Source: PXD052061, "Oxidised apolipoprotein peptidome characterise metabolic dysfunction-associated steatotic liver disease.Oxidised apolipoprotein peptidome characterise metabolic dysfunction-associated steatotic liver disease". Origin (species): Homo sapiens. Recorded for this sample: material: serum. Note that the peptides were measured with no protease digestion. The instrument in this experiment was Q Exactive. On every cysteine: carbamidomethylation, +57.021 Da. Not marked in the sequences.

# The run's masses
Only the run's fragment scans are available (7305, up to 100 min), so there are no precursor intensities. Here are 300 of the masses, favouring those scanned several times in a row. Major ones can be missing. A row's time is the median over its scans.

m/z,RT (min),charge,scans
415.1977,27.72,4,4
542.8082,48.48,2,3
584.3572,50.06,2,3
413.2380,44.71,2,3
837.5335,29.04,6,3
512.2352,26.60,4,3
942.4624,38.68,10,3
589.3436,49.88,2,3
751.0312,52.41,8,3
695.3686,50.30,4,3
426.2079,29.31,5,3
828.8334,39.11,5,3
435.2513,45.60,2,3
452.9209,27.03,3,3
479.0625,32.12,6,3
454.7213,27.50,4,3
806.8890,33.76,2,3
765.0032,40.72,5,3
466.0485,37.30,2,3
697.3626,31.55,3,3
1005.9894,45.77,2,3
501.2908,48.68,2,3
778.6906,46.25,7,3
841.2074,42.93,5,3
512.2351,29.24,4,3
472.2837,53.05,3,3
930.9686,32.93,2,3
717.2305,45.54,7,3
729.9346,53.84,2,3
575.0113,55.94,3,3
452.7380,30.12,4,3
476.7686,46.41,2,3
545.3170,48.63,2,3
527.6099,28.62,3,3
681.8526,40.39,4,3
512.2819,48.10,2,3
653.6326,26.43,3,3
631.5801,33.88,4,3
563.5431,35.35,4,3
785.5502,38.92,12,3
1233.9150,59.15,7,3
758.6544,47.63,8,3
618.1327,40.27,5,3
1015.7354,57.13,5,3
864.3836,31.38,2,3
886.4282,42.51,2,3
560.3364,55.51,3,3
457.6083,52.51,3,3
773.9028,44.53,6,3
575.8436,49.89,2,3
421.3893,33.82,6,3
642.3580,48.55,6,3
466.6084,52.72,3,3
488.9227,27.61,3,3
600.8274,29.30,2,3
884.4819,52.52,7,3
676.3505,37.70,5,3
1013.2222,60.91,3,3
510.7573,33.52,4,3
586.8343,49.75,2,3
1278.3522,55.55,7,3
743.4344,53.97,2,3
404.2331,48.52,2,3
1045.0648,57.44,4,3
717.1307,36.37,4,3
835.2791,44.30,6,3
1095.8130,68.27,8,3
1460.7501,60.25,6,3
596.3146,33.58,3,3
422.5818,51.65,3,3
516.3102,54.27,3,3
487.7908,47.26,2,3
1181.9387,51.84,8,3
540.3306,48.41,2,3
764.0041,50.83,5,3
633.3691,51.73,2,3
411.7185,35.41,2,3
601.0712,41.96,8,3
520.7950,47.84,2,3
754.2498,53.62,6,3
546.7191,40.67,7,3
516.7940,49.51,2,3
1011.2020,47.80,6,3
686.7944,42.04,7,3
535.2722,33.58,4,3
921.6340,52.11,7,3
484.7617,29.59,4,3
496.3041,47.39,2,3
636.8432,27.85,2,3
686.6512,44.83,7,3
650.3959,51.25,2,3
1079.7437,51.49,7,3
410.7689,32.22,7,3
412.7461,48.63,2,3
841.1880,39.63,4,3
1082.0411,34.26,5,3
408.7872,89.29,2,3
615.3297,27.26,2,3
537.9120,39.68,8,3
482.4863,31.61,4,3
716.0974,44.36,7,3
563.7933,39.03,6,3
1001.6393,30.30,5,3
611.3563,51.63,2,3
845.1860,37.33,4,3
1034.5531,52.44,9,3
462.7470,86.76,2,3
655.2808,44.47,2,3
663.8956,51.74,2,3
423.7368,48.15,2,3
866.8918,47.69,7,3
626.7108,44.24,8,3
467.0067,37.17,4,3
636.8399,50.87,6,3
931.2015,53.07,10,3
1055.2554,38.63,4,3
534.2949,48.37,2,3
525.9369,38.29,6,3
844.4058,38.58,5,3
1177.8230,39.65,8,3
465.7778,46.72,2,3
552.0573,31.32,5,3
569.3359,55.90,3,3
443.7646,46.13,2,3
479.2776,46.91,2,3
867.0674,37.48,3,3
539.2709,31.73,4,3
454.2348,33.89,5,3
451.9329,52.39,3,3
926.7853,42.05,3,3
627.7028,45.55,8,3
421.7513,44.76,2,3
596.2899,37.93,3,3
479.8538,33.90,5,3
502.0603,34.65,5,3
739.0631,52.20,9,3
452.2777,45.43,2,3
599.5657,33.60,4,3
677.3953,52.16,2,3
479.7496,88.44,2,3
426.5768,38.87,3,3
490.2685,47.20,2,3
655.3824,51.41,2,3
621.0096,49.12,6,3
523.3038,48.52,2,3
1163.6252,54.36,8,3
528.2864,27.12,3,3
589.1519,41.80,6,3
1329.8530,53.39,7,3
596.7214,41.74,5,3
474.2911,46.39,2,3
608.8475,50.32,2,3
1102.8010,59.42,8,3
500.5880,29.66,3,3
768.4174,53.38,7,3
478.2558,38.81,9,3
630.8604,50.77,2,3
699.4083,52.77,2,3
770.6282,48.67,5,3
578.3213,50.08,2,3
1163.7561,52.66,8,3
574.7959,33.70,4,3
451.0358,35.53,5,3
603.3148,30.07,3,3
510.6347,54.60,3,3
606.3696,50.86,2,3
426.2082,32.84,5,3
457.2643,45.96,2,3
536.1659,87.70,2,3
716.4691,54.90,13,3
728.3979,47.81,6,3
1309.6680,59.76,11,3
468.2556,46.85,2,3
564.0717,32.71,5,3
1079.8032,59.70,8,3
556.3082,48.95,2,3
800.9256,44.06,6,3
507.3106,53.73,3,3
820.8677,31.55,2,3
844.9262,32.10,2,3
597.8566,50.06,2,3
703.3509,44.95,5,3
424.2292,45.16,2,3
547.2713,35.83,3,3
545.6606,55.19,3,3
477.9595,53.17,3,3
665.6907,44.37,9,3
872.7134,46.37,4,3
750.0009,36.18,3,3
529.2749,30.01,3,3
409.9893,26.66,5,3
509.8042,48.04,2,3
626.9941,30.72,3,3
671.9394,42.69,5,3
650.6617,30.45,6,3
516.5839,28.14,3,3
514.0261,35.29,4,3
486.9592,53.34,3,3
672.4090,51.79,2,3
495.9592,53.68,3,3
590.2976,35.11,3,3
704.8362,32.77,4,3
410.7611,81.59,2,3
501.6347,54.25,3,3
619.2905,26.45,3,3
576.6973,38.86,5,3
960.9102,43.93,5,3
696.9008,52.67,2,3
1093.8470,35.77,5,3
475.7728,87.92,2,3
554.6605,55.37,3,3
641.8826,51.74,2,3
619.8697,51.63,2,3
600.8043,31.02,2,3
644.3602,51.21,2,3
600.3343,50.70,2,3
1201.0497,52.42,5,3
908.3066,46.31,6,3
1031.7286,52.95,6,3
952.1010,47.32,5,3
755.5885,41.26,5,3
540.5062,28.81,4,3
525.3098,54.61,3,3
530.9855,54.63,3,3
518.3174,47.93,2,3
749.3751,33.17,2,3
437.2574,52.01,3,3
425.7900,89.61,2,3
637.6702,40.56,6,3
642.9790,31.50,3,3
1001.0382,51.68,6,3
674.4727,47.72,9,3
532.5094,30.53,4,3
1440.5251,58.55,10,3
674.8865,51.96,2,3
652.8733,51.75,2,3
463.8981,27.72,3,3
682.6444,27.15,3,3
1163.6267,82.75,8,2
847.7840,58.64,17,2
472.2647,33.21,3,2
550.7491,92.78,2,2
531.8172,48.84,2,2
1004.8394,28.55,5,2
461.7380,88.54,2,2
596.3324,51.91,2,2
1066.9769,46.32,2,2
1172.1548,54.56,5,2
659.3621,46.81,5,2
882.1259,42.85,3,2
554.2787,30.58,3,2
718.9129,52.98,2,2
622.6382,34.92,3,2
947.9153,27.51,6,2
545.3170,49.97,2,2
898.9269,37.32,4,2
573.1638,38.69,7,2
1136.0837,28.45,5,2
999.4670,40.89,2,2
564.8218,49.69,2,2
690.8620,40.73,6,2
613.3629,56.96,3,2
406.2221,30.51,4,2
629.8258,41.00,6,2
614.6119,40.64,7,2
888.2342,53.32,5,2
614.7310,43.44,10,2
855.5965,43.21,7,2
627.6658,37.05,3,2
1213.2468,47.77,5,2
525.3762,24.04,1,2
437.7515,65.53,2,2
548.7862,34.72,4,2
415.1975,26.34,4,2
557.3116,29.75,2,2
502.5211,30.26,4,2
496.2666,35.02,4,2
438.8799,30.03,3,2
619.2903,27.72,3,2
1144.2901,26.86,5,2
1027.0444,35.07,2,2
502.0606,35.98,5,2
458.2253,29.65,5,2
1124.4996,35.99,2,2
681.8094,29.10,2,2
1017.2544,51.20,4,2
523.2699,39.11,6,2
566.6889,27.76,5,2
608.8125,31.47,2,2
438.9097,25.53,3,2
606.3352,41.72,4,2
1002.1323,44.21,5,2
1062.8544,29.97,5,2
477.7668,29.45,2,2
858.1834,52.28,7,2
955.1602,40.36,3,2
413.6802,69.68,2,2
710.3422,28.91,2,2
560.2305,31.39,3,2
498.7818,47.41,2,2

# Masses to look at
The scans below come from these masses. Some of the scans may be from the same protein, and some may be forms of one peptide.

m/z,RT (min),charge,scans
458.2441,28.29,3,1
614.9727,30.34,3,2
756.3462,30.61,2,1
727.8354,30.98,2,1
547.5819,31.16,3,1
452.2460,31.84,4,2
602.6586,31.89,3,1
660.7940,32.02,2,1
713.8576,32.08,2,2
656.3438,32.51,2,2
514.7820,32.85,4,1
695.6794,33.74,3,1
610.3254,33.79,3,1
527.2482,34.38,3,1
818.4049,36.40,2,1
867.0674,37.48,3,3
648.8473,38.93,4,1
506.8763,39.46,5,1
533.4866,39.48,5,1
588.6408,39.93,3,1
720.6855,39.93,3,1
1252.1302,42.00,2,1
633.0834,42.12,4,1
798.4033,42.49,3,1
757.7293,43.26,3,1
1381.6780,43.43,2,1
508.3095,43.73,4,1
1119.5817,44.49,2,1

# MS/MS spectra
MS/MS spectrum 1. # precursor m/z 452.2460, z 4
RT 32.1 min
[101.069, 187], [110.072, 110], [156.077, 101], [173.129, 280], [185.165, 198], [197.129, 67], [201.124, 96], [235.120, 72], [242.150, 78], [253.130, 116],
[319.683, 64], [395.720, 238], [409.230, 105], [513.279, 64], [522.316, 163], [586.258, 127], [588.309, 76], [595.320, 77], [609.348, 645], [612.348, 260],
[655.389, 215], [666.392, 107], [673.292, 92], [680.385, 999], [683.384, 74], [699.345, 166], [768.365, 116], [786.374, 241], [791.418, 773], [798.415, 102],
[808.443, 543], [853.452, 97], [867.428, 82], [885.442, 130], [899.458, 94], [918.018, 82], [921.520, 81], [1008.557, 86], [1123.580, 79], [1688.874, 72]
Ion assignments: y1 +H 156.08, y2 +P 253.13, y3 +R 409.23, y4 +L 522.32, y5 +S 609.35, y6 +A 680.39, y7 +Q 808.44, y8 +L 921.52, y9 +S 1008.56, y10 +D 1123.58, b5 612.35, b6 +A 683.38, b7 +D 798.42, b8 +S 885.44, y2-H2O 235.12, y7-NH3 791.42, y7-H2O 2+ 395.72, y15-H2O 1688.87, b5-NH3 595.32, b8-H2O 867.43, a2 185.17, a6 655.39, int(SL-CO) 173.13, int(SL) 201.12, int(LQ) 242.15, int(LREN) 513.28, Imm-H 110.07
Ranked matches:
- VLRENADSLQASLRPH (confident, 99%)
Protein: Apolipoprotein A-IV (APOA4, P06727)

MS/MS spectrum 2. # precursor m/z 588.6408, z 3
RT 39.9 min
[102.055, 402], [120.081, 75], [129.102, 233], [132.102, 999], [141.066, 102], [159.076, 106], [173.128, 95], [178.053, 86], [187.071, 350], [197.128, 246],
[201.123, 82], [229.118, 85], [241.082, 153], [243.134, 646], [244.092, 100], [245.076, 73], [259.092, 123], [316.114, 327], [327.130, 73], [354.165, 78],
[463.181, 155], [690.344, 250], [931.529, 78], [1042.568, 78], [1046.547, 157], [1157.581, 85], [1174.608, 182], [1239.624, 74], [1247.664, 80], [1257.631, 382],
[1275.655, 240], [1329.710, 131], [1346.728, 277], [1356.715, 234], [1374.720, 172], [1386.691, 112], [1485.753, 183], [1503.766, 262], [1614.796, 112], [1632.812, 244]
Ion assignments: y1 +L 132.10, b2 +AD 187.07, b3 +E 316.11, b4 +F 463.18, b6 +KV 690.34, b8 +KI 931.53, b9 +D 1046.55, b10 +Q 1174.61, b11 +T 1275.66, b12 +V 1374.72, b13 +E 1503.77, b14 +E 1632.81, y2-H2O 243.13, b10-NH3 1157.58, b12-H2O 1356.72, b13-H2O 1485.75, b14-H2O 1614.80, a2 159.08, a11 1247.66, a12 1346.73, int(TV-CO) 173.13, int(TV) 201.12, int(ID) 229.12, int(EE-H2O) 241.08, int(DQ) 244.09, int(DE) 245.08, int(EE) 259.09, Imm-E 102.06, Imm-F 120.08
Ranked matches:
- ADEFKVKIDQTVEEL (confident, 99%)
Protein: Apolipoprotein A-IV (APOA4, P06727)

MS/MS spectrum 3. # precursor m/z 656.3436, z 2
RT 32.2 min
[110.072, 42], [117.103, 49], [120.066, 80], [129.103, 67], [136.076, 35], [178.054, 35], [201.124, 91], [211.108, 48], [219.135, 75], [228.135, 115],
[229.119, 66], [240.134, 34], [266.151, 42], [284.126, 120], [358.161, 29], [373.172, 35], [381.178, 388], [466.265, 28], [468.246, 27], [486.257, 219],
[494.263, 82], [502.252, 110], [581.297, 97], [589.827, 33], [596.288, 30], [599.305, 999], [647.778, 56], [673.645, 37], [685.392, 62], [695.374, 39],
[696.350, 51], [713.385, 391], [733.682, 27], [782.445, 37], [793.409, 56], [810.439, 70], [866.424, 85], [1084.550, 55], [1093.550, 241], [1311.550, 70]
Ion assignments: y2 +LS 219.14, y5 +PAD 502.25, y6 +P 599.31, y10 1084.55, b2 +VQ 228.14, b6 713.39, b7 +P 810.44, b10 +PAD 1093.55, y2-H2O 201.12, y6-H2O 581.30, b2-NH3 211.11, b4-NH3 468.25, b6-H2O 695.37, b7-NH3 793.41, a6 685.39, a7 782.45, int(DI) 229.12, int(PPA) 266.15, int(PAD) 284.13, int(EDI) 358.16, int(KED) 373.17, int(PPAD) 381.18, int(KEDI) 486.26, int(PPADL) 494.26
Ranked matches:
- VQKEDIPPADLS (fairly confident, 90%)
Protein: Complement C3 (C3, P01024)

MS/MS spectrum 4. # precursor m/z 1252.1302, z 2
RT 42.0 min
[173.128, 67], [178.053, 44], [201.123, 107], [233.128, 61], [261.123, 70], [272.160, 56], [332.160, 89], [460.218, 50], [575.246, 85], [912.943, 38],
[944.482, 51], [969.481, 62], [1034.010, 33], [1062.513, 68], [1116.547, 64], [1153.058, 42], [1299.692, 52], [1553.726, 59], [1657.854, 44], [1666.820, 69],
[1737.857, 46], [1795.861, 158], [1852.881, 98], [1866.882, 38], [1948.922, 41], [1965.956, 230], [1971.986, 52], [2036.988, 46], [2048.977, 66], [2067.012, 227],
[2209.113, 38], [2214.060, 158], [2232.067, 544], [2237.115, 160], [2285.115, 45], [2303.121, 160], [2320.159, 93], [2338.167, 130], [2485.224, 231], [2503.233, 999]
Ion assignments: y8 944.48, y11 +KLN 1299.69, y14 +TQE 1657.85, y17 +AQD 1971.99, y19 +PY 2232.07, y19 2+ 1116.55, y20 +A 2303.12, b2 +SL 201.12, b3 +A 272.16, b16 2+ 912.94, b17 2+ +L 969.48, b18 +E 2067.01, b18 2+ 1034.01, b19 2+ +G 1062.51, b20 +L 2237.12, b21 +T 2338.17, y19-H2O 2214.06, y20-H2O 2285.12, b18-H2O 2048.98, b21-H2O 2320.16, a2 173.13, a20 2209.11, parent 2503.23, int(PY-CO) 233.13, int(PY) 261.12, int(APY) 332.16, int(PYAQ) 460.22, int(PYAQD) 575.25
Ranked matches:
- SLAPYAQDTQEKLNHQLEGLTF (confident, 99%)
Protein: Apolipoprotein A-IV (APOA4, P06727)

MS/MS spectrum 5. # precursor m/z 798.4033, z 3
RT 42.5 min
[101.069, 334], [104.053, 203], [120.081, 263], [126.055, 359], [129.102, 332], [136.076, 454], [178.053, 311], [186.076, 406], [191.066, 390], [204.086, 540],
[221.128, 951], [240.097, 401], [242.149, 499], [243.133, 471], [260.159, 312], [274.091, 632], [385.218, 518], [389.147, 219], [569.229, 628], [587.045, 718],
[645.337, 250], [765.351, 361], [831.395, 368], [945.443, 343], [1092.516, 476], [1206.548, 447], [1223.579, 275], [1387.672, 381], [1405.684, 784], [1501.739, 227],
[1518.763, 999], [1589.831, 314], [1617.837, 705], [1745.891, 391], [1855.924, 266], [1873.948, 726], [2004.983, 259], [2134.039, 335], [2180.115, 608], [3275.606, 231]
Ion assignments: y2 +QL 260.16, b3 +RVE 385.22, b5 +PY 645.34, b7 +GE 831.40, b8 +N 945.44, b9 +F 1092.52, b10 +N 1206.55, b12 +KA 1405.68, b13 +L 1518.76, b14 +V 1617.84, b15 +Q 1745.89, b16 +Q 1873.95, b17 +M 2004.98, b18 +E 2134.04, y2-H2O 242.15, y2-NH3 243.13, b2-NH3 2+ 120.08, b12-H2O 1387.67, b13-NH3 1501.74, b16-H2O 1855.92, a14 1589.83, int(QME) 389.15, Imm-M 104.05, Imm-Y 136.08
Ranked matches:
- RVEPYGENFNKALVQQMEQL (confident, 99%)
Protein: Apolipoprotein A-IV (APOA4, P06727)

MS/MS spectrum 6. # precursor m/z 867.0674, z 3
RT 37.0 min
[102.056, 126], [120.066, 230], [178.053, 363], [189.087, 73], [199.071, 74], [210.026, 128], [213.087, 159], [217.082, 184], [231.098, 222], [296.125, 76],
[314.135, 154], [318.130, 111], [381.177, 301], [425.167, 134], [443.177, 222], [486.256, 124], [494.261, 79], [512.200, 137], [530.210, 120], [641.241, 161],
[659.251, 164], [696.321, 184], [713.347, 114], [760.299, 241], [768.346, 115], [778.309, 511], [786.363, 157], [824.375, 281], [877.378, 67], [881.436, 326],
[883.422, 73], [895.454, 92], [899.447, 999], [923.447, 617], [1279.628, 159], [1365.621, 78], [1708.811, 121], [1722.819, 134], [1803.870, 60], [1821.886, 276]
Ion assignments: y1 +T 120.07, y7 778.31, y8 +V 877.38, b7 786.36, b8 +I 899.45, b12 1279.63, b16 1722.82, b17 +V 1821.89, y2-H2O 231.10, y3-H2O 318.13, y7-H2O 760.30, b7-H2O 768.35, b8-H2O 881.44, b17-H2O 1803.87, a1 102.06, int(DT-CO) 189.09, int(DT-H2O) 199.07, int(PD) 213.09, int(DT) 217.08, int(PDT-H2O) 296.13, int(PDT) 314.14, int(PPAD) 381.18, int(PDTE) 443.18, int(KEDI) 486.26, int(PPADL) 494.26, int(PDTES) 530.21, int(PDTESE) 659.25
Ranked matches:
- EGVQKEDIPPADLSDQVPDTESET (fairly confident, 90%)
Protein: Complement C3 (C3, P01024)

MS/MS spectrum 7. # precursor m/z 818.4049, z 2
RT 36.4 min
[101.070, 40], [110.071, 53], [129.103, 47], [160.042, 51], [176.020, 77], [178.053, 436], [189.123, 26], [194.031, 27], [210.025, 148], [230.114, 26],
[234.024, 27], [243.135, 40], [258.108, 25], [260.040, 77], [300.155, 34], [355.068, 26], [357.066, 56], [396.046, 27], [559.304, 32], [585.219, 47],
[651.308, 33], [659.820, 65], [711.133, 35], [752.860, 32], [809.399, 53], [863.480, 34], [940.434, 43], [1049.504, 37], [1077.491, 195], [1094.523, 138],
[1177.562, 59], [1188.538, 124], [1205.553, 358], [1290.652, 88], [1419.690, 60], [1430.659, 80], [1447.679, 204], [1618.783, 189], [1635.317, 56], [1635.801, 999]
Ion assignments: y2 +GL 189.12, y5 +QLE 559.30, b5 585.22, b8 +KLN 940.43, b9 +H 1077.49, b10 +Q 1205.55, b11 2+ +L 659.82, b12 +E 1447.68, b13 2+ +G 752.86, y3-H2O 300.16, b10-NH3 1188.54, b11-NH3 2+ 651.31, b12-NH3 1430.66, a9 1049.50, a10 1177.56, a12 1419.69, parent-H2O 2+ 809.40, parent 1635.80, Imm-Q 101.07, Imm-H 110.07
Ranked matches:
- [Gln->pyro-Glu]-QDTQEKLNHQLEGL (confident, 99%)
Protein: Apolipoprotein A-IV (APOA4, P06727)

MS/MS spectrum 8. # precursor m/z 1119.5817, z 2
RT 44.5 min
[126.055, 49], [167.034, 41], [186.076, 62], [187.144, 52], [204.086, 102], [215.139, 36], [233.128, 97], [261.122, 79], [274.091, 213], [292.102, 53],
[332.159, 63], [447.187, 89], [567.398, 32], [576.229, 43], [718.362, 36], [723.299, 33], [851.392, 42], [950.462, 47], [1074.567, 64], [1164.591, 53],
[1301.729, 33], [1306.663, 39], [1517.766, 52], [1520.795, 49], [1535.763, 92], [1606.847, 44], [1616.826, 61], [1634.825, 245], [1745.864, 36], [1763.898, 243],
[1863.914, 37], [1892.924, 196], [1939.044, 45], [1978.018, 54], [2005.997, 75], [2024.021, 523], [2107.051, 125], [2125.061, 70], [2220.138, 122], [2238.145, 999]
Against scan 2, the neutral mass is about 474.25 Da heavier. Moved by the same mass: scan 2's b6 to 1164.59 (b10 here), b9 to 1520.80 (b13 here), b13 to 1978.02 (b17 here), b14 to 2107.05 (b18 here).
Ion assignments: y6 718.36, y9 +KID 1074.57, y11 +KV 1301.73, y15 1763.90, y17 +PY 2024.02, y18 +T 2125.06, b2 +LT 215.14, b10 1164.59, b13 +KID 1520.80, b17 1978.02, b18 +E 2107.05, y17-H2O 2006.00, a2 187.14, parent 2238.15, int(PYA) 332.16, int(PYAD) 447.19, int(PYADE) 576.23, int(PYADEF) 723.30
Ranked matches:
- LTPYADEFKVKIDQTVEEL (fairly confident, 90%)
Protein: Apolipoprotein A-IV (APOA4, P06727)

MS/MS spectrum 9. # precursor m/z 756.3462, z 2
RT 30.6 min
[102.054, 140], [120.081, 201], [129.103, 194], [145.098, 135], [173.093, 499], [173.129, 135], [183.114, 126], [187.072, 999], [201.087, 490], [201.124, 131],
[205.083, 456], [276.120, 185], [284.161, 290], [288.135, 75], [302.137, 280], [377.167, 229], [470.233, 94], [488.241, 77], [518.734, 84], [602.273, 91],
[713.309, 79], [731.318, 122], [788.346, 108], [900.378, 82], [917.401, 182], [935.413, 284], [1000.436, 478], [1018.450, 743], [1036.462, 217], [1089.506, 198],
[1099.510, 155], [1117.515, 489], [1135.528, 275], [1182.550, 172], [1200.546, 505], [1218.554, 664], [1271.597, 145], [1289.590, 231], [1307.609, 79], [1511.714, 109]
Ion assignments: y2 +EG 205.08, y3 +A 276.12, y4 +T 377.17, b4 488.24, b6 +NE 731.32, b7 +G 788.35, b8 +F 935.41, b9 +T 1036.46, b9 2+ 518.73, b10 +V 1135.53, b12 +TA 1307.61, y2-H2O 187.07, b6-H2O 713.31, b8-H2O 917.40, b9-H2O 1018.45, b10-H2O 1117.52, a1 102.05, int(TA-CO) 145.10, int(TA) 173.09, int(TV-CO) 173.13, int(TV-H2O) 183.11, int(AE) 201.09, int(TV) 201.12, int(TAE) 302.14, Imm-F 120.08
Ranked matches:
- ETKENEGFTVTAEG (confident, 99%)
Protein: Complement C3 (C3, P01024)

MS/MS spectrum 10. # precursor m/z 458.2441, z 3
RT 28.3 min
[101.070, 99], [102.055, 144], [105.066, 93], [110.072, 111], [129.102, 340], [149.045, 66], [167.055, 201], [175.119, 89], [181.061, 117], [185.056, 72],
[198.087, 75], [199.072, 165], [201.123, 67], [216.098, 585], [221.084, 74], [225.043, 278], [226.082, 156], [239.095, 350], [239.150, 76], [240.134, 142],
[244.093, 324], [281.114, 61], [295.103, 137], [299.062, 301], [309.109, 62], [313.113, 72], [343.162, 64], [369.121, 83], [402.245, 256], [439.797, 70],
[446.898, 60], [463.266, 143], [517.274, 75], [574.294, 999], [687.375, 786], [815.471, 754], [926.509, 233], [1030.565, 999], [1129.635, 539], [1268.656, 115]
Ion assignments: y1 +R 175.12, y3 +NL 402.25, y4 +D 517.27, y5 +G 574.29, y6 +I 687.38, y7 +K 815.47, y9 +SQ 1030.57, y10 +V 1129.64, b2 +NE 244.09, b3 +V 343.16, y8-NH3 926.51, y8-H2O 2+ 463.27, b2-H2O 226.08, a2 216.10, Imm-Q 101.07, Imm-E 102.06
Ranked matches:
- NEVSQKIGDNLR (confident, 99%)
Protein: Apolipoprotein A-IV (APOA4, P06727)

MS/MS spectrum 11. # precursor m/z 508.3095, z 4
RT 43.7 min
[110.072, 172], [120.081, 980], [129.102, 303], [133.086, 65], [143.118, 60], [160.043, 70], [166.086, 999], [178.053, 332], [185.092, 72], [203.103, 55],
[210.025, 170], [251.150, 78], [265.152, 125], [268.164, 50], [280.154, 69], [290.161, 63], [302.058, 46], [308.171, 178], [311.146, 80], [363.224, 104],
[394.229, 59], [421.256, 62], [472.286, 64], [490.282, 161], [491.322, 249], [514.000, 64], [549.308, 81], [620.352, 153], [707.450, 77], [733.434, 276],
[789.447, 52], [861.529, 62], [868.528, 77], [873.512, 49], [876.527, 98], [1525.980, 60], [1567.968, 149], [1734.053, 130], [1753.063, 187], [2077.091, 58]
Ion assignments: y1 +F 166.09, b3 +GLH 308.17, b4 +L 421.26, b5 +Q 549.31, b6 +A 620.35, b7 +L 733.43, b8 +K 861.53, b15 1567.97, b17 2+ +PS 876.53, b3-H2O 290.16, b17-H2O 1734.05, a2 143.12, int(PS) 185.09, int(LH) 251.15, int(PGL) 268.16, Imm-H 110.07, Imm-F 120.08
Ranked matches:
- GLHLQALKPTKPGLLPSLF (confident, 99%)
Protein: Protein Z-dependent protease inhibitor (SERPINA10, Q9UK55)

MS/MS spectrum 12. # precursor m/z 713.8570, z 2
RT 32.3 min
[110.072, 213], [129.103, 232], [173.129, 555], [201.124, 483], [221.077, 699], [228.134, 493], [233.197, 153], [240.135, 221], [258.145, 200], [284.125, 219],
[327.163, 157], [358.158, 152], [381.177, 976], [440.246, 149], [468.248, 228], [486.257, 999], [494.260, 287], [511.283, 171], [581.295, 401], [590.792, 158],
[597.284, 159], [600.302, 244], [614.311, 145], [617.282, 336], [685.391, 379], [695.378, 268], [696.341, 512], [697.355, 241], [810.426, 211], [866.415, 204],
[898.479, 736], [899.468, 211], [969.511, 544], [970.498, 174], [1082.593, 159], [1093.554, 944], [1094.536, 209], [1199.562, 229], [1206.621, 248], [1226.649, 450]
Compared with scan 3, this peptide measures about 115.03 Da heavier. Recurring here: that scan's b2, b7 and b10. Shifted by that mass: that scan's y5 to 617.28 (y6 here), y10 to 1199.56 (y11 here).
Ion assignments: y2 +SD 221.08, y6 617.28, y11 1199.56, b2 +VQ 228.13, b5 +KED 600.30, b7 +IP 810.43, b10 +PAD 1093.55, b11 +L 1206.62, b4-NH3 468.25, b6-H2O 695.38, int(PAD) 284.13, int(EDI) 358.16, int(PPAD) 381.18, int(KEDI) 486.26, int(PPADL) 494.26, int(PPADLS) 581.30
Ranked matches:
- VQKEDIPPADLSD (fairly confident, 90%)
Protein: Complement C3 (C3, P01024)

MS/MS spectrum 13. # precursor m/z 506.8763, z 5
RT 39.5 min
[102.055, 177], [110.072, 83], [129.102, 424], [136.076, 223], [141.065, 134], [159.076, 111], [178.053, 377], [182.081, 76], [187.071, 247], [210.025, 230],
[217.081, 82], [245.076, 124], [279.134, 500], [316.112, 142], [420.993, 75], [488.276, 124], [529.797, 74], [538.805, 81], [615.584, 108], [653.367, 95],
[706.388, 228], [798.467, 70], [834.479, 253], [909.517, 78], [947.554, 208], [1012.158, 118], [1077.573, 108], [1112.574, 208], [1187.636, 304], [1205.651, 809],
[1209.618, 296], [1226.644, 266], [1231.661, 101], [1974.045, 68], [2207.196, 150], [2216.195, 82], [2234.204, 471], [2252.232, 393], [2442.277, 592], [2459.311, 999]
Ion assignments: y1 +Y 182.08, y2 +P 279.13, y6 706.39, y7 +K 834.48, y8 +L 947.55, y9 2+ +E 538.81, y10 +E 1205.65, y17 1974.05, y21 2459.31, b2 +AD 187.07, b3 +E 316.11, b10 1112.57, b11 +N 1226.64, b20 2252.23, y9-H2O 2+ 529.80, y10-H2O 1187.64, y21-NH3 2442.28, b11-NH3 1209.62, b20-H2O 2234.20, a2 159.08, int(DE-CO) 217.08, int(DE) 245.08, Imm-E 102.06, Imm-Y 136.08
Ranked matches:
- ADELKAKIDQNVEELKGRLTPY (confident, 99%)
Protein: Apolipoprotein A-IV (APOA4, P06727)

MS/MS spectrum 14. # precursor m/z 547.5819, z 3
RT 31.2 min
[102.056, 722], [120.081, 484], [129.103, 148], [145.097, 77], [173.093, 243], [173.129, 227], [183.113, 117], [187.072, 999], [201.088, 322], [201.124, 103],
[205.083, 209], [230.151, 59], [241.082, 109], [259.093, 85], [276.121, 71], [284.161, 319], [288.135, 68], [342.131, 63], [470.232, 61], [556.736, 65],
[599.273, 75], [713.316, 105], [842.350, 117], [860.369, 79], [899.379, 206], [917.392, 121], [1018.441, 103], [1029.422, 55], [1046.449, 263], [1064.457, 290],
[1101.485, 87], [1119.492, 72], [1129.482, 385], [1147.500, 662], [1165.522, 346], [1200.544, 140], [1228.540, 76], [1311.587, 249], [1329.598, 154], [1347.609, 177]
Against scan 9, this peptide measures about 129.05 Da heavier. Shared peaks include that scan's y2 and y3. Moved by the same mass: that scan's b6 to 860.37 (b7 here), b7 to 917.39 (b8 here), b8 to 1064.46 (b9 here), b9 to 1165.52 (b10 here).
Ion assignments: y2 +EG 205.08, y3 +A 276.12, b2 +EE 259.09, b7 860.37, b8 +G 917.39, b9 +F 1064.46, b10 +T 1165.52, y2-H2O 187.07, b2-H2O 241.08, b3-H2O 342.13, b4-H2O 470.23, b5-H2O 599.27, b6-H2O 713.32, b7-H2O 842.35, b8-H2O 899.38, b9-H2O 1046.45, b10-H2O 1147.50, b12-H2O 1347.61, a1 102.06, int(TA-CO) 145.10, int(TA) 173.09, int(TV-CO) 173.13, int(TV-H2O) 183.11, int(AE) 201.09, int(TV) 201.12, int(TK) 230.15, Imm-F 120.08
Ranked matches:
- EETKENEGFTVTAEG (confident, 99%)
Protein: Complement C3 (C3, P01024)

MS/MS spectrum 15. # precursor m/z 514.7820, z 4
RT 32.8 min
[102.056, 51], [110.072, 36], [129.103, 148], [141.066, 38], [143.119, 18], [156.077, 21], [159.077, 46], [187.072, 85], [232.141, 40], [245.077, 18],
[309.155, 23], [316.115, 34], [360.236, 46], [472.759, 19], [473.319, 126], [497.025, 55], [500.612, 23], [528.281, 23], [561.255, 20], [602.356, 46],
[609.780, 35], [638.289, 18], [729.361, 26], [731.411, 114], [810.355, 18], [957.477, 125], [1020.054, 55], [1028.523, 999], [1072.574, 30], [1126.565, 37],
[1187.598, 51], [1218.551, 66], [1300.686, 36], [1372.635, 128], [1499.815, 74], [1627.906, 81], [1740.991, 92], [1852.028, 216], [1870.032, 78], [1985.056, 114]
Compared with scan 13, this peptide measures about 474.25 Da lighter. Recurring here: scan 13's b2 and b3. Shifted by that mass: that scan's y6 to 232.14 (y2 here), y7 to 360.24 (y3 here), y8 to 473.32 (y4 here), y10 to 731.41 (y6 here), y17 to 1499.82 (y13 here).
Ion assignments: y2 +GR 232.14, y3 +K 360.24, y4 +L 473.32, y5 +E 602.36, y6 +E 731.41, y8 2+ +NV 472.76, y9 +Q 1072.57, y10 +D 1187.60, y11 +I 1300.69, y13 +AK 1499.82, y13 3+ 500.61, y14 +K 1627.91, y15 +L 1740.99, y16 +E 1870.03, y17 +D 1985.06, y17 4+ 497.03, b2 +AD 187.07, b3 +E 316.12, y9-NH3 2+ 528.28, y16-H2O 1852.03, a2 159.08, int(DE) 245.08, Imm-E 102.06
Ranked matches:
- ADELKAKIDQNVEELKGR (confident, 99%)
Protein: Apolipoprotein A-IV (APOA4, P06727)

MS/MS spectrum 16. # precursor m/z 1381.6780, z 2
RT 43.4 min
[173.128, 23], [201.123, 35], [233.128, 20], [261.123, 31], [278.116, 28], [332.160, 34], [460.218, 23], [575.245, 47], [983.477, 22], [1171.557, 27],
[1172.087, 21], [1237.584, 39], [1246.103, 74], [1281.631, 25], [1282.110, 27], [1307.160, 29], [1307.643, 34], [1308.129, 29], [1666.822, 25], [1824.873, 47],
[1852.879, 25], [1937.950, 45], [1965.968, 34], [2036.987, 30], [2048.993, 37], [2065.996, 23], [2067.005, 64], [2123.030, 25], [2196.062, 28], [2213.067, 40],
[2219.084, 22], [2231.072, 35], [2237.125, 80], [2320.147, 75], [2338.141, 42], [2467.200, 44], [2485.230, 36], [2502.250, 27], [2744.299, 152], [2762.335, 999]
Compared with scan 4, the neutral mass is about 259.10 Da heavier. Shared peaks include scan 4's b2, b18, b20 and b21. Shifted by that mass, divided by the ion's charge: that scan's y17 to 2231.07 (y19 here), y19 2+ to 1246.10 (y21 2+ here).
Ion assignments: y2 +QM 278.12, y19 2231.07, y21 2+ +PY 1246.10, y22 2+ +A 1281.63, b2 +SL 201.12, b16 1824.87, b17 +L 1937.95, b18 +E 2067.01, b20 +GL 2237.13, b21 +T 2338.14, b22 +F 2485.23, b23 2+ +Q 1307.16, y19-H2O 2213.07, y21-NH3 2+ 1237.58, b18-H2O 2048.99, b20-H2O 2219.08, b21-H2O 2320.15, b22-H2O 2467.20, a2 173.13, parent 2762.34, int(APY) 332.16, int(PYAQ) 460.22, int(PYAQD) 575.25
Ranked matches:
- SLAPYAQDTQEKLNHQLEGLTFQM (fairly confident, 90%)
Protein: Apolipoprotein A-IV (APOA4, P06727)

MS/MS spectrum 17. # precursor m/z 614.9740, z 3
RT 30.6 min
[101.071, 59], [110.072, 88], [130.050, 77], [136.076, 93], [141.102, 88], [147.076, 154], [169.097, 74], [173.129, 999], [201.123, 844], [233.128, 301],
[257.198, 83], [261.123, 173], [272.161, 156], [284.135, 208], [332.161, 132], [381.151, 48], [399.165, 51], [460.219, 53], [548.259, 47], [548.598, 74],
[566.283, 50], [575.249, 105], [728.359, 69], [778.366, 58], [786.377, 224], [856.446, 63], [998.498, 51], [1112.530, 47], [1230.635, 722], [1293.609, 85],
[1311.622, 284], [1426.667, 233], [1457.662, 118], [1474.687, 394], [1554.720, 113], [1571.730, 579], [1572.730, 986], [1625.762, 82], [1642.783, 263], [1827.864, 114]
Relative to scan 4, the neutral mass is about 660.35 Da lighter. Shared peaks include that scan's b2 and b3. Moved by the same mass, divided by the ion's charge: that scan's y8 to 284.14 (y2 here), y17 to 1311.62 (y11 here), y19 to 1571.73 (y13 here), y19 2+ to 786.38 (y13 2+ here), y20 to 1642.78 (y14 here).
Ion assignments: y1 +Q 147.08, y2 +H 284.14, y9 1112.53, y11 +AQ 1311.62, y12 +Y 1474.69, y13 +P 1571.73, y13 2+ 786.38, y14 +A 1642.78, b2 +SL 201.12, b3 +A 272.16, y1-NH3 130.05, y3-NH3 381.15, y9-NH3 2+ 548.26, y11-H2O 1293.61, y12-NH3 1457.66, y13-NH3 1554.72, y14-NH3 1625.76, a2 173.13, int(AP-CO) 141.10, int(AP) 169.10, int(PY-CO) 233.13, int(PY) 261.12, int(APY) 332.16, int(PYAQ) 460.22, int(PYAQD) 575.25, Imm-Q 101.07, Imm-H 110.07, Imm-Y 136.08, y13 13C 1572.73
Ranked matches:
- SLAPYAQDTQEKLNHQ (fairly confident, 90%)
Protein: Apolipoprotein A-IV (APOA4, P06727)

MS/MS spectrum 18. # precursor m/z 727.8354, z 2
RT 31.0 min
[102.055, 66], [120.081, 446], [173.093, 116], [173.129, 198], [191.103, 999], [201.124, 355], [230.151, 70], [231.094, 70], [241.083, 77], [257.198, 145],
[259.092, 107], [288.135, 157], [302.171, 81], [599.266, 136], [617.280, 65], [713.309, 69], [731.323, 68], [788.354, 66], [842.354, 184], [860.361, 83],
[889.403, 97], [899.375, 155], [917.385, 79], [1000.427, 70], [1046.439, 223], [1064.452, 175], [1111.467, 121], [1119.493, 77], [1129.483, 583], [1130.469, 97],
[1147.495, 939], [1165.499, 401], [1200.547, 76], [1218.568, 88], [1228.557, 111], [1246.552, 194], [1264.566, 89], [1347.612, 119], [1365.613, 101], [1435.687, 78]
Compared with scan 14, this peptide measures about 186.07 Da lighter. Shared peaks include that scan's b2, b7, b8, b9 and b10.
Ion assignments: y2 +TA 191.10, b2 +EE 259.09, b5 +TKE 617.28, b6 +N 731.32, b7 +E 860.36, b8 +G 917.39, b9 +F 1064.45, b10 +T 1165.50, b11 +V 1264.57, b12 +T 1365.61, y2-H2O 173.09, b2-H2O 241.08, b5-H2O 599.27, b6-H2O 713.31, b7-H2O 842.35, b8-H2O 899.38, b9-H2O 1046.44, b10-H2O 1147.50, b11-H2O 1246.55, b12-H2O 1347.61, a1 102.06, a2 231.09, int(TV-CO) 173.13, int(TV) 201.12, int(TK) 230.15, int(TVT) 302.17, Imm-F 120.08
Ranked matches:
- EETKENEGFTVTA (confident, 99%)
Protein: Complement C3 (C3, P01024)

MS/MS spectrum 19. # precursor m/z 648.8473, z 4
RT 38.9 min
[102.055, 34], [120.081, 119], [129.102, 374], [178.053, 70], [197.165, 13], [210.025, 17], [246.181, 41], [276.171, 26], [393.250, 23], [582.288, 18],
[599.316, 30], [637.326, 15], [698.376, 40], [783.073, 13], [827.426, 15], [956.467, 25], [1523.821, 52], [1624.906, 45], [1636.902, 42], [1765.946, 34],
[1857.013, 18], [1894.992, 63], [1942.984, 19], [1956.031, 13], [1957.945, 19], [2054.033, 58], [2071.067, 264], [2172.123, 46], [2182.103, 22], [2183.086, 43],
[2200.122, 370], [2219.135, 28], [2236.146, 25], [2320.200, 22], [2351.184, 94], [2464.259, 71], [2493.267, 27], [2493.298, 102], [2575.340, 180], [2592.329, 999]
Ion assignments: y2 +KV 246.18, y3 +F 393.25, y5 +DE 637.33, y13 1523.82, y14 +L 1636.90, y15 +E 1765.95, y16 +E 1894.99, y19 +QNV 2236.15, y20 +D 2351.18, y21 +I 2464.26, b5 599.32, b6 +V 698.38, b7 +E 827.43, b8 +E 956.47, b14 1624.91, b17 +PYA 1956.03, b18 +D 2071.07, b19 +E 2200.12, b20 3+ +F 783.07, y19-NH3 2219.14, b5-NH3 582.29, b18-NH3 2054.03, b19-H2O 2182.10, b19-NH3 2183.09, a19 2172.12, int(FK) 276.17, Imm-E 102.06, Imm-F 120.08
Ranked matches:
- KIDQNVEELKGRLTPYADEFKV (confident, 99%)
Protein: Apolipoprotein A-IV (APOA4, P06727)

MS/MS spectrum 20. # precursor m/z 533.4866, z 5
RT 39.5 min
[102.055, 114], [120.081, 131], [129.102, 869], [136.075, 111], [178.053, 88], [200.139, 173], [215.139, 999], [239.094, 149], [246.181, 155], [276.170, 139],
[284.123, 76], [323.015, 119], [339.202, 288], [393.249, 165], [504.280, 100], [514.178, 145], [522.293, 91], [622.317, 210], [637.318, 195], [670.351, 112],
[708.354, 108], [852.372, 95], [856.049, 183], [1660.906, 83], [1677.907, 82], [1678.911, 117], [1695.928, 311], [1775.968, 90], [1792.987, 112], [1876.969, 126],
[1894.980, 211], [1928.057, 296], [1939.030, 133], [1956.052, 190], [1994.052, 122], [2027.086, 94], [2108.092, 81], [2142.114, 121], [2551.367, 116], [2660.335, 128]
Relative to scan 19, the neutral mass is about 71.04 Da heavier. Shared peaks include scan 19's y2, y3, y5 and y16. Moved by the same mass: scan 19's b5 to 670.35 (b6 here), b14 to 1695.93 (b15 here), b17 to 2027.09 (b18 here), b18 to 2142.11 (b19 here).
Ion assignments: y2 +KV 246.18, y3 +F 393.25, y4 +E 522.29, y5 +D 637.32, y6 +A 708.35, y16 1894.98, y17 +V 1994.05, y18 +N 2108.09, b2 +AK 200.14, b6 670.35, b15 1695.93, b16 +P 1792.99, b17 +Y 1956.05, b18 +A 2027.09, b19 +D 2142.11, y4-H2O 504.28, y16-H2O 1876.97, b15-NH3 1678.91, b16-NH3 1775.97, b17-NH3 1939.03, a17 1928.06, int(LT) 215.14, int(FK) 276.17, Imm-E 102.06, Imm-F 120.08, Imm-Y 136.08
Ranked matches:
- AKIDQNVEELKGRLTPYADEFKV (confident, 99%)
Protein: Apolipoprotein A-IV (APOA4, P06727)

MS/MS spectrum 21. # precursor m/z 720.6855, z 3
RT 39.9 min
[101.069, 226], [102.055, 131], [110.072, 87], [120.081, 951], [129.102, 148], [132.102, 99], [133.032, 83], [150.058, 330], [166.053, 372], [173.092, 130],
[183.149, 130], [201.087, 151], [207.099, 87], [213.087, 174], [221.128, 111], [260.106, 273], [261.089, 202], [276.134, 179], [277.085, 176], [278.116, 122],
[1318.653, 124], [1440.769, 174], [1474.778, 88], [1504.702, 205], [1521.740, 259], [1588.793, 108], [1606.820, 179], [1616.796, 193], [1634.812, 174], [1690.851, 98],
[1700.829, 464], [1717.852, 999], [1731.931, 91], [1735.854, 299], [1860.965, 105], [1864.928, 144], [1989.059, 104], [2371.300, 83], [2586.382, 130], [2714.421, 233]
Against scan 16, this peptide measures about 602.31 Da lighter. Recurring here: scan 16's y2. Shifted by that mass: scan 16's b20 to 1634.81 (b14 here), b21 to 1735.85 (b15 here).
Ion assignments: y1 +M 150.06, y2 +Q 278.12, b13 1521.74, b14 +L 1634.81, b15 +T 1735.85, y2-H2O 260.11, y2-NH3 261.09, b13-NH3 1504.70, b14-H2O 1616.80, b15-H2O 1717.85, b16-H2O 1864.93, a1 101.07, a14 1606.82, int(FQ) 276.13, Imm-E 102.06, Imm-H 110.07, Imm-F 120.08
Ranked matches:
- QDTQEKLNHQLEGLTFQM (fairly confident, 90%)
Protein: Apolipoprotein A-IV (APOA4, P06727)

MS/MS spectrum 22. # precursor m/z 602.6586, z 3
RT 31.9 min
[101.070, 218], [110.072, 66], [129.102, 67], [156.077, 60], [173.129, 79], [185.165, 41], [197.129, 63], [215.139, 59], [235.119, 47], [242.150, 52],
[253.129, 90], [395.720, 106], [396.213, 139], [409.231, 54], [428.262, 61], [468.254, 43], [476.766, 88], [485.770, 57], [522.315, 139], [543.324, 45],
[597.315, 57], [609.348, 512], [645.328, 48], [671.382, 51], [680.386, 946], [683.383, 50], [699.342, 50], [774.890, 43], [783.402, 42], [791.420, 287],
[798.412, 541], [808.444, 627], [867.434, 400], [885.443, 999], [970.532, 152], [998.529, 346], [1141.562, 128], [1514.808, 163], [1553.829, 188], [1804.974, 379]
The same neutral mass as scan 1, in a different charge state and at about the same time. The peaks in common include that scan's b8, y1, y2, y3, y4, y5, y6 and y7.
Ion assignments: y1 +H 156.08, y2 +P 253.13, y3 +R 409.23, y4 +L 522.32, y5 +S 609.35, y6 +A 680.39, y7 +Q 808.44, b6 683.38, b7 +D 798.41, b8 +S 885.44, b9 +L 998.53, b14 1553.83, y2-H2O 235.12, y7-NH3 791.42, y7-H2O 2+ 395.72, y7-NH3 2+ 396.21, b8-H2O 867.43, a2 185.17, a9 970.53, int(LQ) 242.15, int(ASLR) 428.26, Imm-Q 101.07, Imm-H 110.07
Ranked matches:
- VLRENADSLQASLRPH (confident, 99%)
Protein: Apolipoprotein A-IV (APOA4, P06727)

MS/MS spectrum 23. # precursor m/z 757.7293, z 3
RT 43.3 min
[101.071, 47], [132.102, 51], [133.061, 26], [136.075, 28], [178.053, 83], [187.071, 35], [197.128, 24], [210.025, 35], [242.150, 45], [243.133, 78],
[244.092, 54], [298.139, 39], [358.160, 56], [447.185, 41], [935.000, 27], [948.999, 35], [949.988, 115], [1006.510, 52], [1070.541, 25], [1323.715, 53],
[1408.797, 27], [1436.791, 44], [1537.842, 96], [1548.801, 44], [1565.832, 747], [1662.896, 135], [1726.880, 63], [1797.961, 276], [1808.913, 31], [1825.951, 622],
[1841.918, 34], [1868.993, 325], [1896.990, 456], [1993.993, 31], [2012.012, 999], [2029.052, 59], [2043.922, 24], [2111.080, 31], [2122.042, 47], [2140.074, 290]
Ion assignments: y1 +L 132.10, b11 1323.72, b12 +L 1436.79, b13 +E 1565.83, b14 +P 1662.90, b15 +Y 1825.95, b16 +A 1896.99, b16 2+ 949.00, b17 +D 2012.01, b17 2+ 1006.51, b18 +Q 2140.07, b18 2+ 1070.54, y2-H2O 242.15, y2-NH3 243.13, y3-NH3 358.16, b13-NH3 1548.80, b15-NH3 1808.91, b17-H2O 1993.99, a12 1408.80, a13 1537.84, a15 1797.96, a16 1868.99, int(AD) 187.07, int(DQ) 244.09, int(PYAD) 447.19, Imm-Q 101.07, Imm-Y 136.08
Ranked matches:
- IGDNLRELQQRLEPYADQL (fairly confident, 90%)
Protein: Apolipoprotein A-IV (APOA4, P06727)

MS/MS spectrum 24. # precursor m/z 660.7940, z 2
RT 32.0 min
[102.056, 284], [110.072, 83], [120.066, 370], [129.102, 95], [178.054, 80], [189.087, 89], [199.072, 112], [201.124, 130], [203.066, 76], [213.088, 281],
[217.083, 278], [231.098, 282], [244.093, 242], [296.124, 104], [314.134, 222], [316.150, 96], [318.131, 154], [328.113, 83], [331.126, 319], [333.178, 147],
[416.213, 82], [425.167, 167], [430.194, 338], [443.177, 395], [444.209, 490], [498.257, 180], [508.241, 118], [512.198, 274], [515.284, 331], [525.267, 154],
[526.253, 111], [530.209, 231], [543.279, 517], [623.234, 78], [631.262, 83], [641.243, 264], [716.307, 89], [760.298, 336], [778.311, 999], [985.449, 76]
Relative to scan 6, the neutral mass is about 1278.61 Da lighter. Shared peaks include that scan's y1 and y7. Moved by the same mass: that scan's b16 to 444.21 (b4 here), b17 to 543.28 (b5 here).
Ion assignments: y1 +T 120.07, y7 778.31, b2 +LS 201.12, b3 +D 316.15, b4 +Q 444.21, b5 +V 543.28, b9 985.45, y1-H2O 102.06, y2-H2O 231.10, y3-H2O 318.13, y7-H2O 760.30, b5-H2O 525.27, b5-NH3 526.25, a4 416.21, a5 515.28, int(DT-CO) 189.09, int(DT-H2O) 199.07, int(SD) 203.07, int(PD) 213.09, int(DT) 217.08, int(DQ) 244.09, int(PDT-H2O) 296.12, int(PDT) 314.13, int(SDQ) 331.13, int(SDQV) 430.19, int(PDTE) 443.18, int(PDTES) 530.21
Ranked matches:
- LSDQVPDTESET (confident, 99%)
Protein: Complement C3 (C3, P01024)

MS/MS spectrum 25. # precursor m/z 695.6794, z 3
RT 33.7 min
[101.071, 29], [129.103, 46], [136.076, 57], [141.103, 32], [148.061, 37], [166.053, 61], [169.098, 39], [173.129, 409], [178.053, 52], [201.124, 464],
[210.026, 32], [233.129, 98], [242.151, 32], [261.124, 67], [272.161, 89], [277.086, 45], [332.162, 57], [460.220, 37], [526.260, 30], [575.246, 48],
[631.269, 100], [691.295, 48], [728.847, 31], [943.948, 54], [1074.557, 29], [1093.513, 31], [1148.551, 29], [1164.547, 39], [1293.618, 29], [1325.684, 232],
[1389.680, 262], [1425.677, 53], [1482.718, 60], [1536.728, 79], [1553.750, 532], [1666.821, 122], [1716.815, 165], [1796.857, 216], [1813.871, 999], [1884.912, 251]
Against scan 17, the neutral mass is about 242.12 Da heavier. Recurring here: scan 17's b2 and b3. Shifted by that mass: scan 17's y2 to 526.26 (y4 here), y11 to 1553.75 (y13 here), y12 to 1716.82 (y14 here), y13 to 1813.87 (y15 here), y14 to 1884.91 (y16 here).
Ion assignments: y1 +E 148.06, y4 +HQL 526.26, y12 1482.72, y13 +A 1553.75, y14 +Y 1716.82, y15 +P 1813.87, y16 +A 1884.91, b2 +SL 201.12, b3 +A 272.16, y13-NH3 1536.73, y15-NH3 1796.86, a2 173.13, int(AP-CO) 141.10, int(AP) 169.10, int(PY-CO) 233.13, int(QL) 242.15, int(PY) 261.12, int(APY) 332.16, int(PYAQ) 460.22, int(PYAQD) 575.25, Imm-Q 101.07, Imm-Y 136.08
Ranked matches:
- SLAPYAQDTQEKLNHQLE (fairly confident, 90%)
Protein: Apolipoprotein A-IV (APOA4, P06727)

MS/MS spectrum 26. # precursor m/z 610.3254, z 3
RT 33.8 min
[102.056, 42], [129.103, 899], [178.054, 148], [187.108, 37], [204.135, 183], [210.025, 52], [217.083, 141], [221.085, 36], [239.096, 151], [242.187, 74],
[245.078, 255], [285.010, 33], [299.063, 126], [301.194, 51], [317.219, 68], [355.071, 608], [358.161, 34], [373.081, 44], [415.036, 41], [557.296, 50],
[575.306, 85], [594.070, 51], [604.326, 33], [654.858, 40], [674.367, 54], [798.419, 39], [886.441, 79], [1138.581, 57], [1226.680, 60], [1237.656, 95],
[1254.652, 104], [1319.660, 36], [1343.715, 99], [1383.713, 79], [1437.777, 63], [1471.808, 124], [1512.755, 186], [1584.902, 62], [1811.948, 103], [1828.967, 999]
Ion assignments: y2 +KG 204.14, y3 +L 317.22, y5 +EE 575.31, y6 +V 674.37, y12 1343.72, y13 +K 1471.81, y14 +L 1584.90, b2 +DE 245.08, b3 +L 358.16, b5 +KA 557.30, b11 1254.65, b12 +E 1383.71, b13 +E 1512.76, y2-NH3 187.11, b10-NH3 1138.58, b11-NH3 1237.66, a2 217.08, a11 1226.68, parent-H2O 3+ 604.33, parent 1828.97, Imm-E 102.06
Ranked matches:
- DELKAKIDQNVEELKG (confident, 99%)
Protein: Apolipoprotein A-IV (APOA4, P06727)

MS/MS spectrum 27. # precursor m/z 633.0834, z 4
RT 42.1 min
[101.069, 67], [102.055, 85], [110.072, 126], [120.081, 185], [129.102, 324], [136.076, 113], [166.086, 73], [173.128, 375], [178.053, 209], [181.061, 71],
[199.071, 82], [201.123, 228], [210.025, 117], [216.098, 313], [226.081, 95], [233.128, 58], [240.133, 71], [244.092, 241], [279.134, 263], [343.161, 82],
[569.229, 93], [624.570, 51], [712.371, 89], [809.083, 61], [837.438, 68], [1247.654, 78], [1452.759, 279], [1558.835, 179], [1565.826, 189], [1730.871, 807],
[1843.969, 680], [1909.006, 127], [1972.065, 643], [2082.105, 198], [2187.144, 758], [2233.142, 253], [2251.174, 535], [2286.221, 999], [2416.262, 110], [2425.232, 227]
Relative to scan 10, the neutral mass is about 1156.59 Da heavier. Shared peaks include that scan's b2 and b3. Moved by the same mass: that scan's y3 to 1558.84 (y12 here), y5 to 1730.87 (y14 here), y6 to 1843.97 (y15 here), y7 to 1972.07 (y16 here), y9 to 2187.14 (y18 here).
Ion assignments: y2 +PY 279.13, y12 1558.84, y13 2+ +D 837.44, y14 +G 1730.87, y15 +I 1843.97, y16 +K 1972.07, y18 +SQ 2187.14, y19 +V 2286.22, b2 +NE 244.09, b3 +V 343.16, b19 2251.17, y17-H2O 2082.11, b2-H2O 226.08, a2 216.10, Imm-Q 101.07, Imm-E 102.06, Imm-Y 136.08
Ranked matches:
- NEVSQKIGDNLRELQQRLEPY (fairly confident, 90%)
Protein: Apolipoprotein A-IV (APOA4, P06727)

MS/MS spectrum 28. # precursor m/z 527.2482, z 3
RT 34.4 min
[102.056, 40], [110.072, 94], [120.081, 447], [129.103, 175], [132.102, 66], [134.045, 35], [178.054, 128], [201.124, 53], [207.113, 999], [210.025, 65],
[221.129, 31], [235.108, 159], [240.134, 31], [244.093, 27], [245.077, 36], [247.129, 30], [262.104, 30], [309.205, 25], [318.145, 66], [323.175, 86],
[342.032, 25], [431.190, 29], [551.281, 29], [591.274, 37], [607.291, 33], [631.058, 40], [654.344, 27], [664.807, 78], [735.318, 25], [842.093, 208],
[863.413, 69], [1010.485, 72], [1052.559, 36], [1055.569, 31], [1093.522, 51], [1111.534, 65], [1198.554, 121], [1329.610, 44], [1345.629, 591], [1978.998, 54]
Ion assignments: y1 +D 134.05, y2 +Q 262.10, y6 735.32, y7 +K 863.41, y8 +F 1010.49, y9 +T 1111.53, y10 +S 1198.55, y11 +F 1345.63, b2 +SF 235.11, y2-H2O 244.09, y2-NH3 245.08, y9-H2O 1093.52, y10-NH3 2+ 591.27, y11-NH3 2+ 664.81, a2 207.11, Imm-E 102.06, Imm-F 120.08
Ranked matches:
- SFFSTFKEKESQD (confident, 99%)
Protein: Apolipoprotein A-IV (APOA4, P06727)

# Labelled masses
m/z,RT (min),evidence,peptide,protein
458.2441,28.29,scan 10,NEVSQKIGDNLR,APOA4
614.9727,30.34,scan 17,SLAPYAQDTQEKLNHQ,APOA4
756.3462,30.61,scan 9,ETKENEGFTVTAEG,C3
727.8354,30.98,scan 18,EETKENEGFTVTA,C3
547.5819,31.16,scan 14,EETKENEGFTVTAEG,C3
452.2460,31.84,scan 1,VLRENADSLQASLRPH,APOA4
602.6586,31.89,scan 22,VLRENADSLQASLRPH,APOA4
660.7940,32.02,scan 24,LSDQVPDTESET,C3
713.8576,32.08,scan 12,VQKEDIPPADLSD,C3
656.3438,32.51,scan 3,VQKEDIPPADLS,C3
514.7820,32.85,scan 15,ADELKAKIDQNVEELKGR,APOA4
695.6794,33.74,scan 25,SLAPYAQDTQEKLNHQLE,APOA4
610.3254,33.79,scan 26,DELKAKIDQNVEELKG,APOA4
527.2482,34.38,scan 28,SFFSTFKEKESQD,APOA4
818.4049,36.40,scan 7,[Gln->pyro-Glu]-QDTQEKLNHQLEGL,APOA4
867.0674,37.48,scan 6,EGVQKEDIPPADLSDQVPDTESET,C3
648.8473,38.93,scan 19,KIDQNVEELKGRLTPYADEFKV,APOA4
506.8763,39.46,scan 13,ADELKAKIDQNVEELKGRLTPY,APOA4
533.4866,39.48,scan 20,AKIDQNVEELKGRLTPYADEFKV,APOA4
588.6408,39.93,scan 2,ADEFKVKIDQTVEEL,APOA4
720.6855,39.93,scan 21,QDTQEKLNHQLEGLTFQM,APOA4
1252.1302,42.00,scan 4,SLAPYAQDTQEKLNHQLEGLTF,APOA4
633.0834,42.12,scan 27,NEVSQKIGDNLRELQQRLEPY,APOA4
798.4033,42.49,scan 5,RVEPYGENFNKALVQQMEQL,APOA4
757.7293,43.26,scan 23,IGDNLRELQQRLEPYADQL,APOA4
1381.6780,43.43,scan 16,SLAPYAQDTQEKLNHQLEGLTFQM,APOA4
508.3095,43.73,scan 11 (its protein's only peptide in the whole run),GLHLQALKPTKPGLLPSLF,SERPINA10 (rests on one peptide)
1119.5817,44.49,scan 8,LTPYADEFKVKIDQTVEEL,APOA4

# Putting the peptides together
- Scans 1, 2, 4, 5, 7, 8, 10, 13, 15, 16, 17, 19, 20, 21, 22, 23, 25, 26, 27 and 28: 19 peptides of Apolipoprotein A-IV (APOA4, P06727). These scans cover residues 118-142, 167-219, 222-245, 306-325 and 353-365 of its 396 residues.
- Scans 3, 6, 9, 12, 14, 18 and 24: 7 peptides of Complement C3 (C3, P01024). These scans cover residues 955-978 and 1322-1336 of its 1663 residues.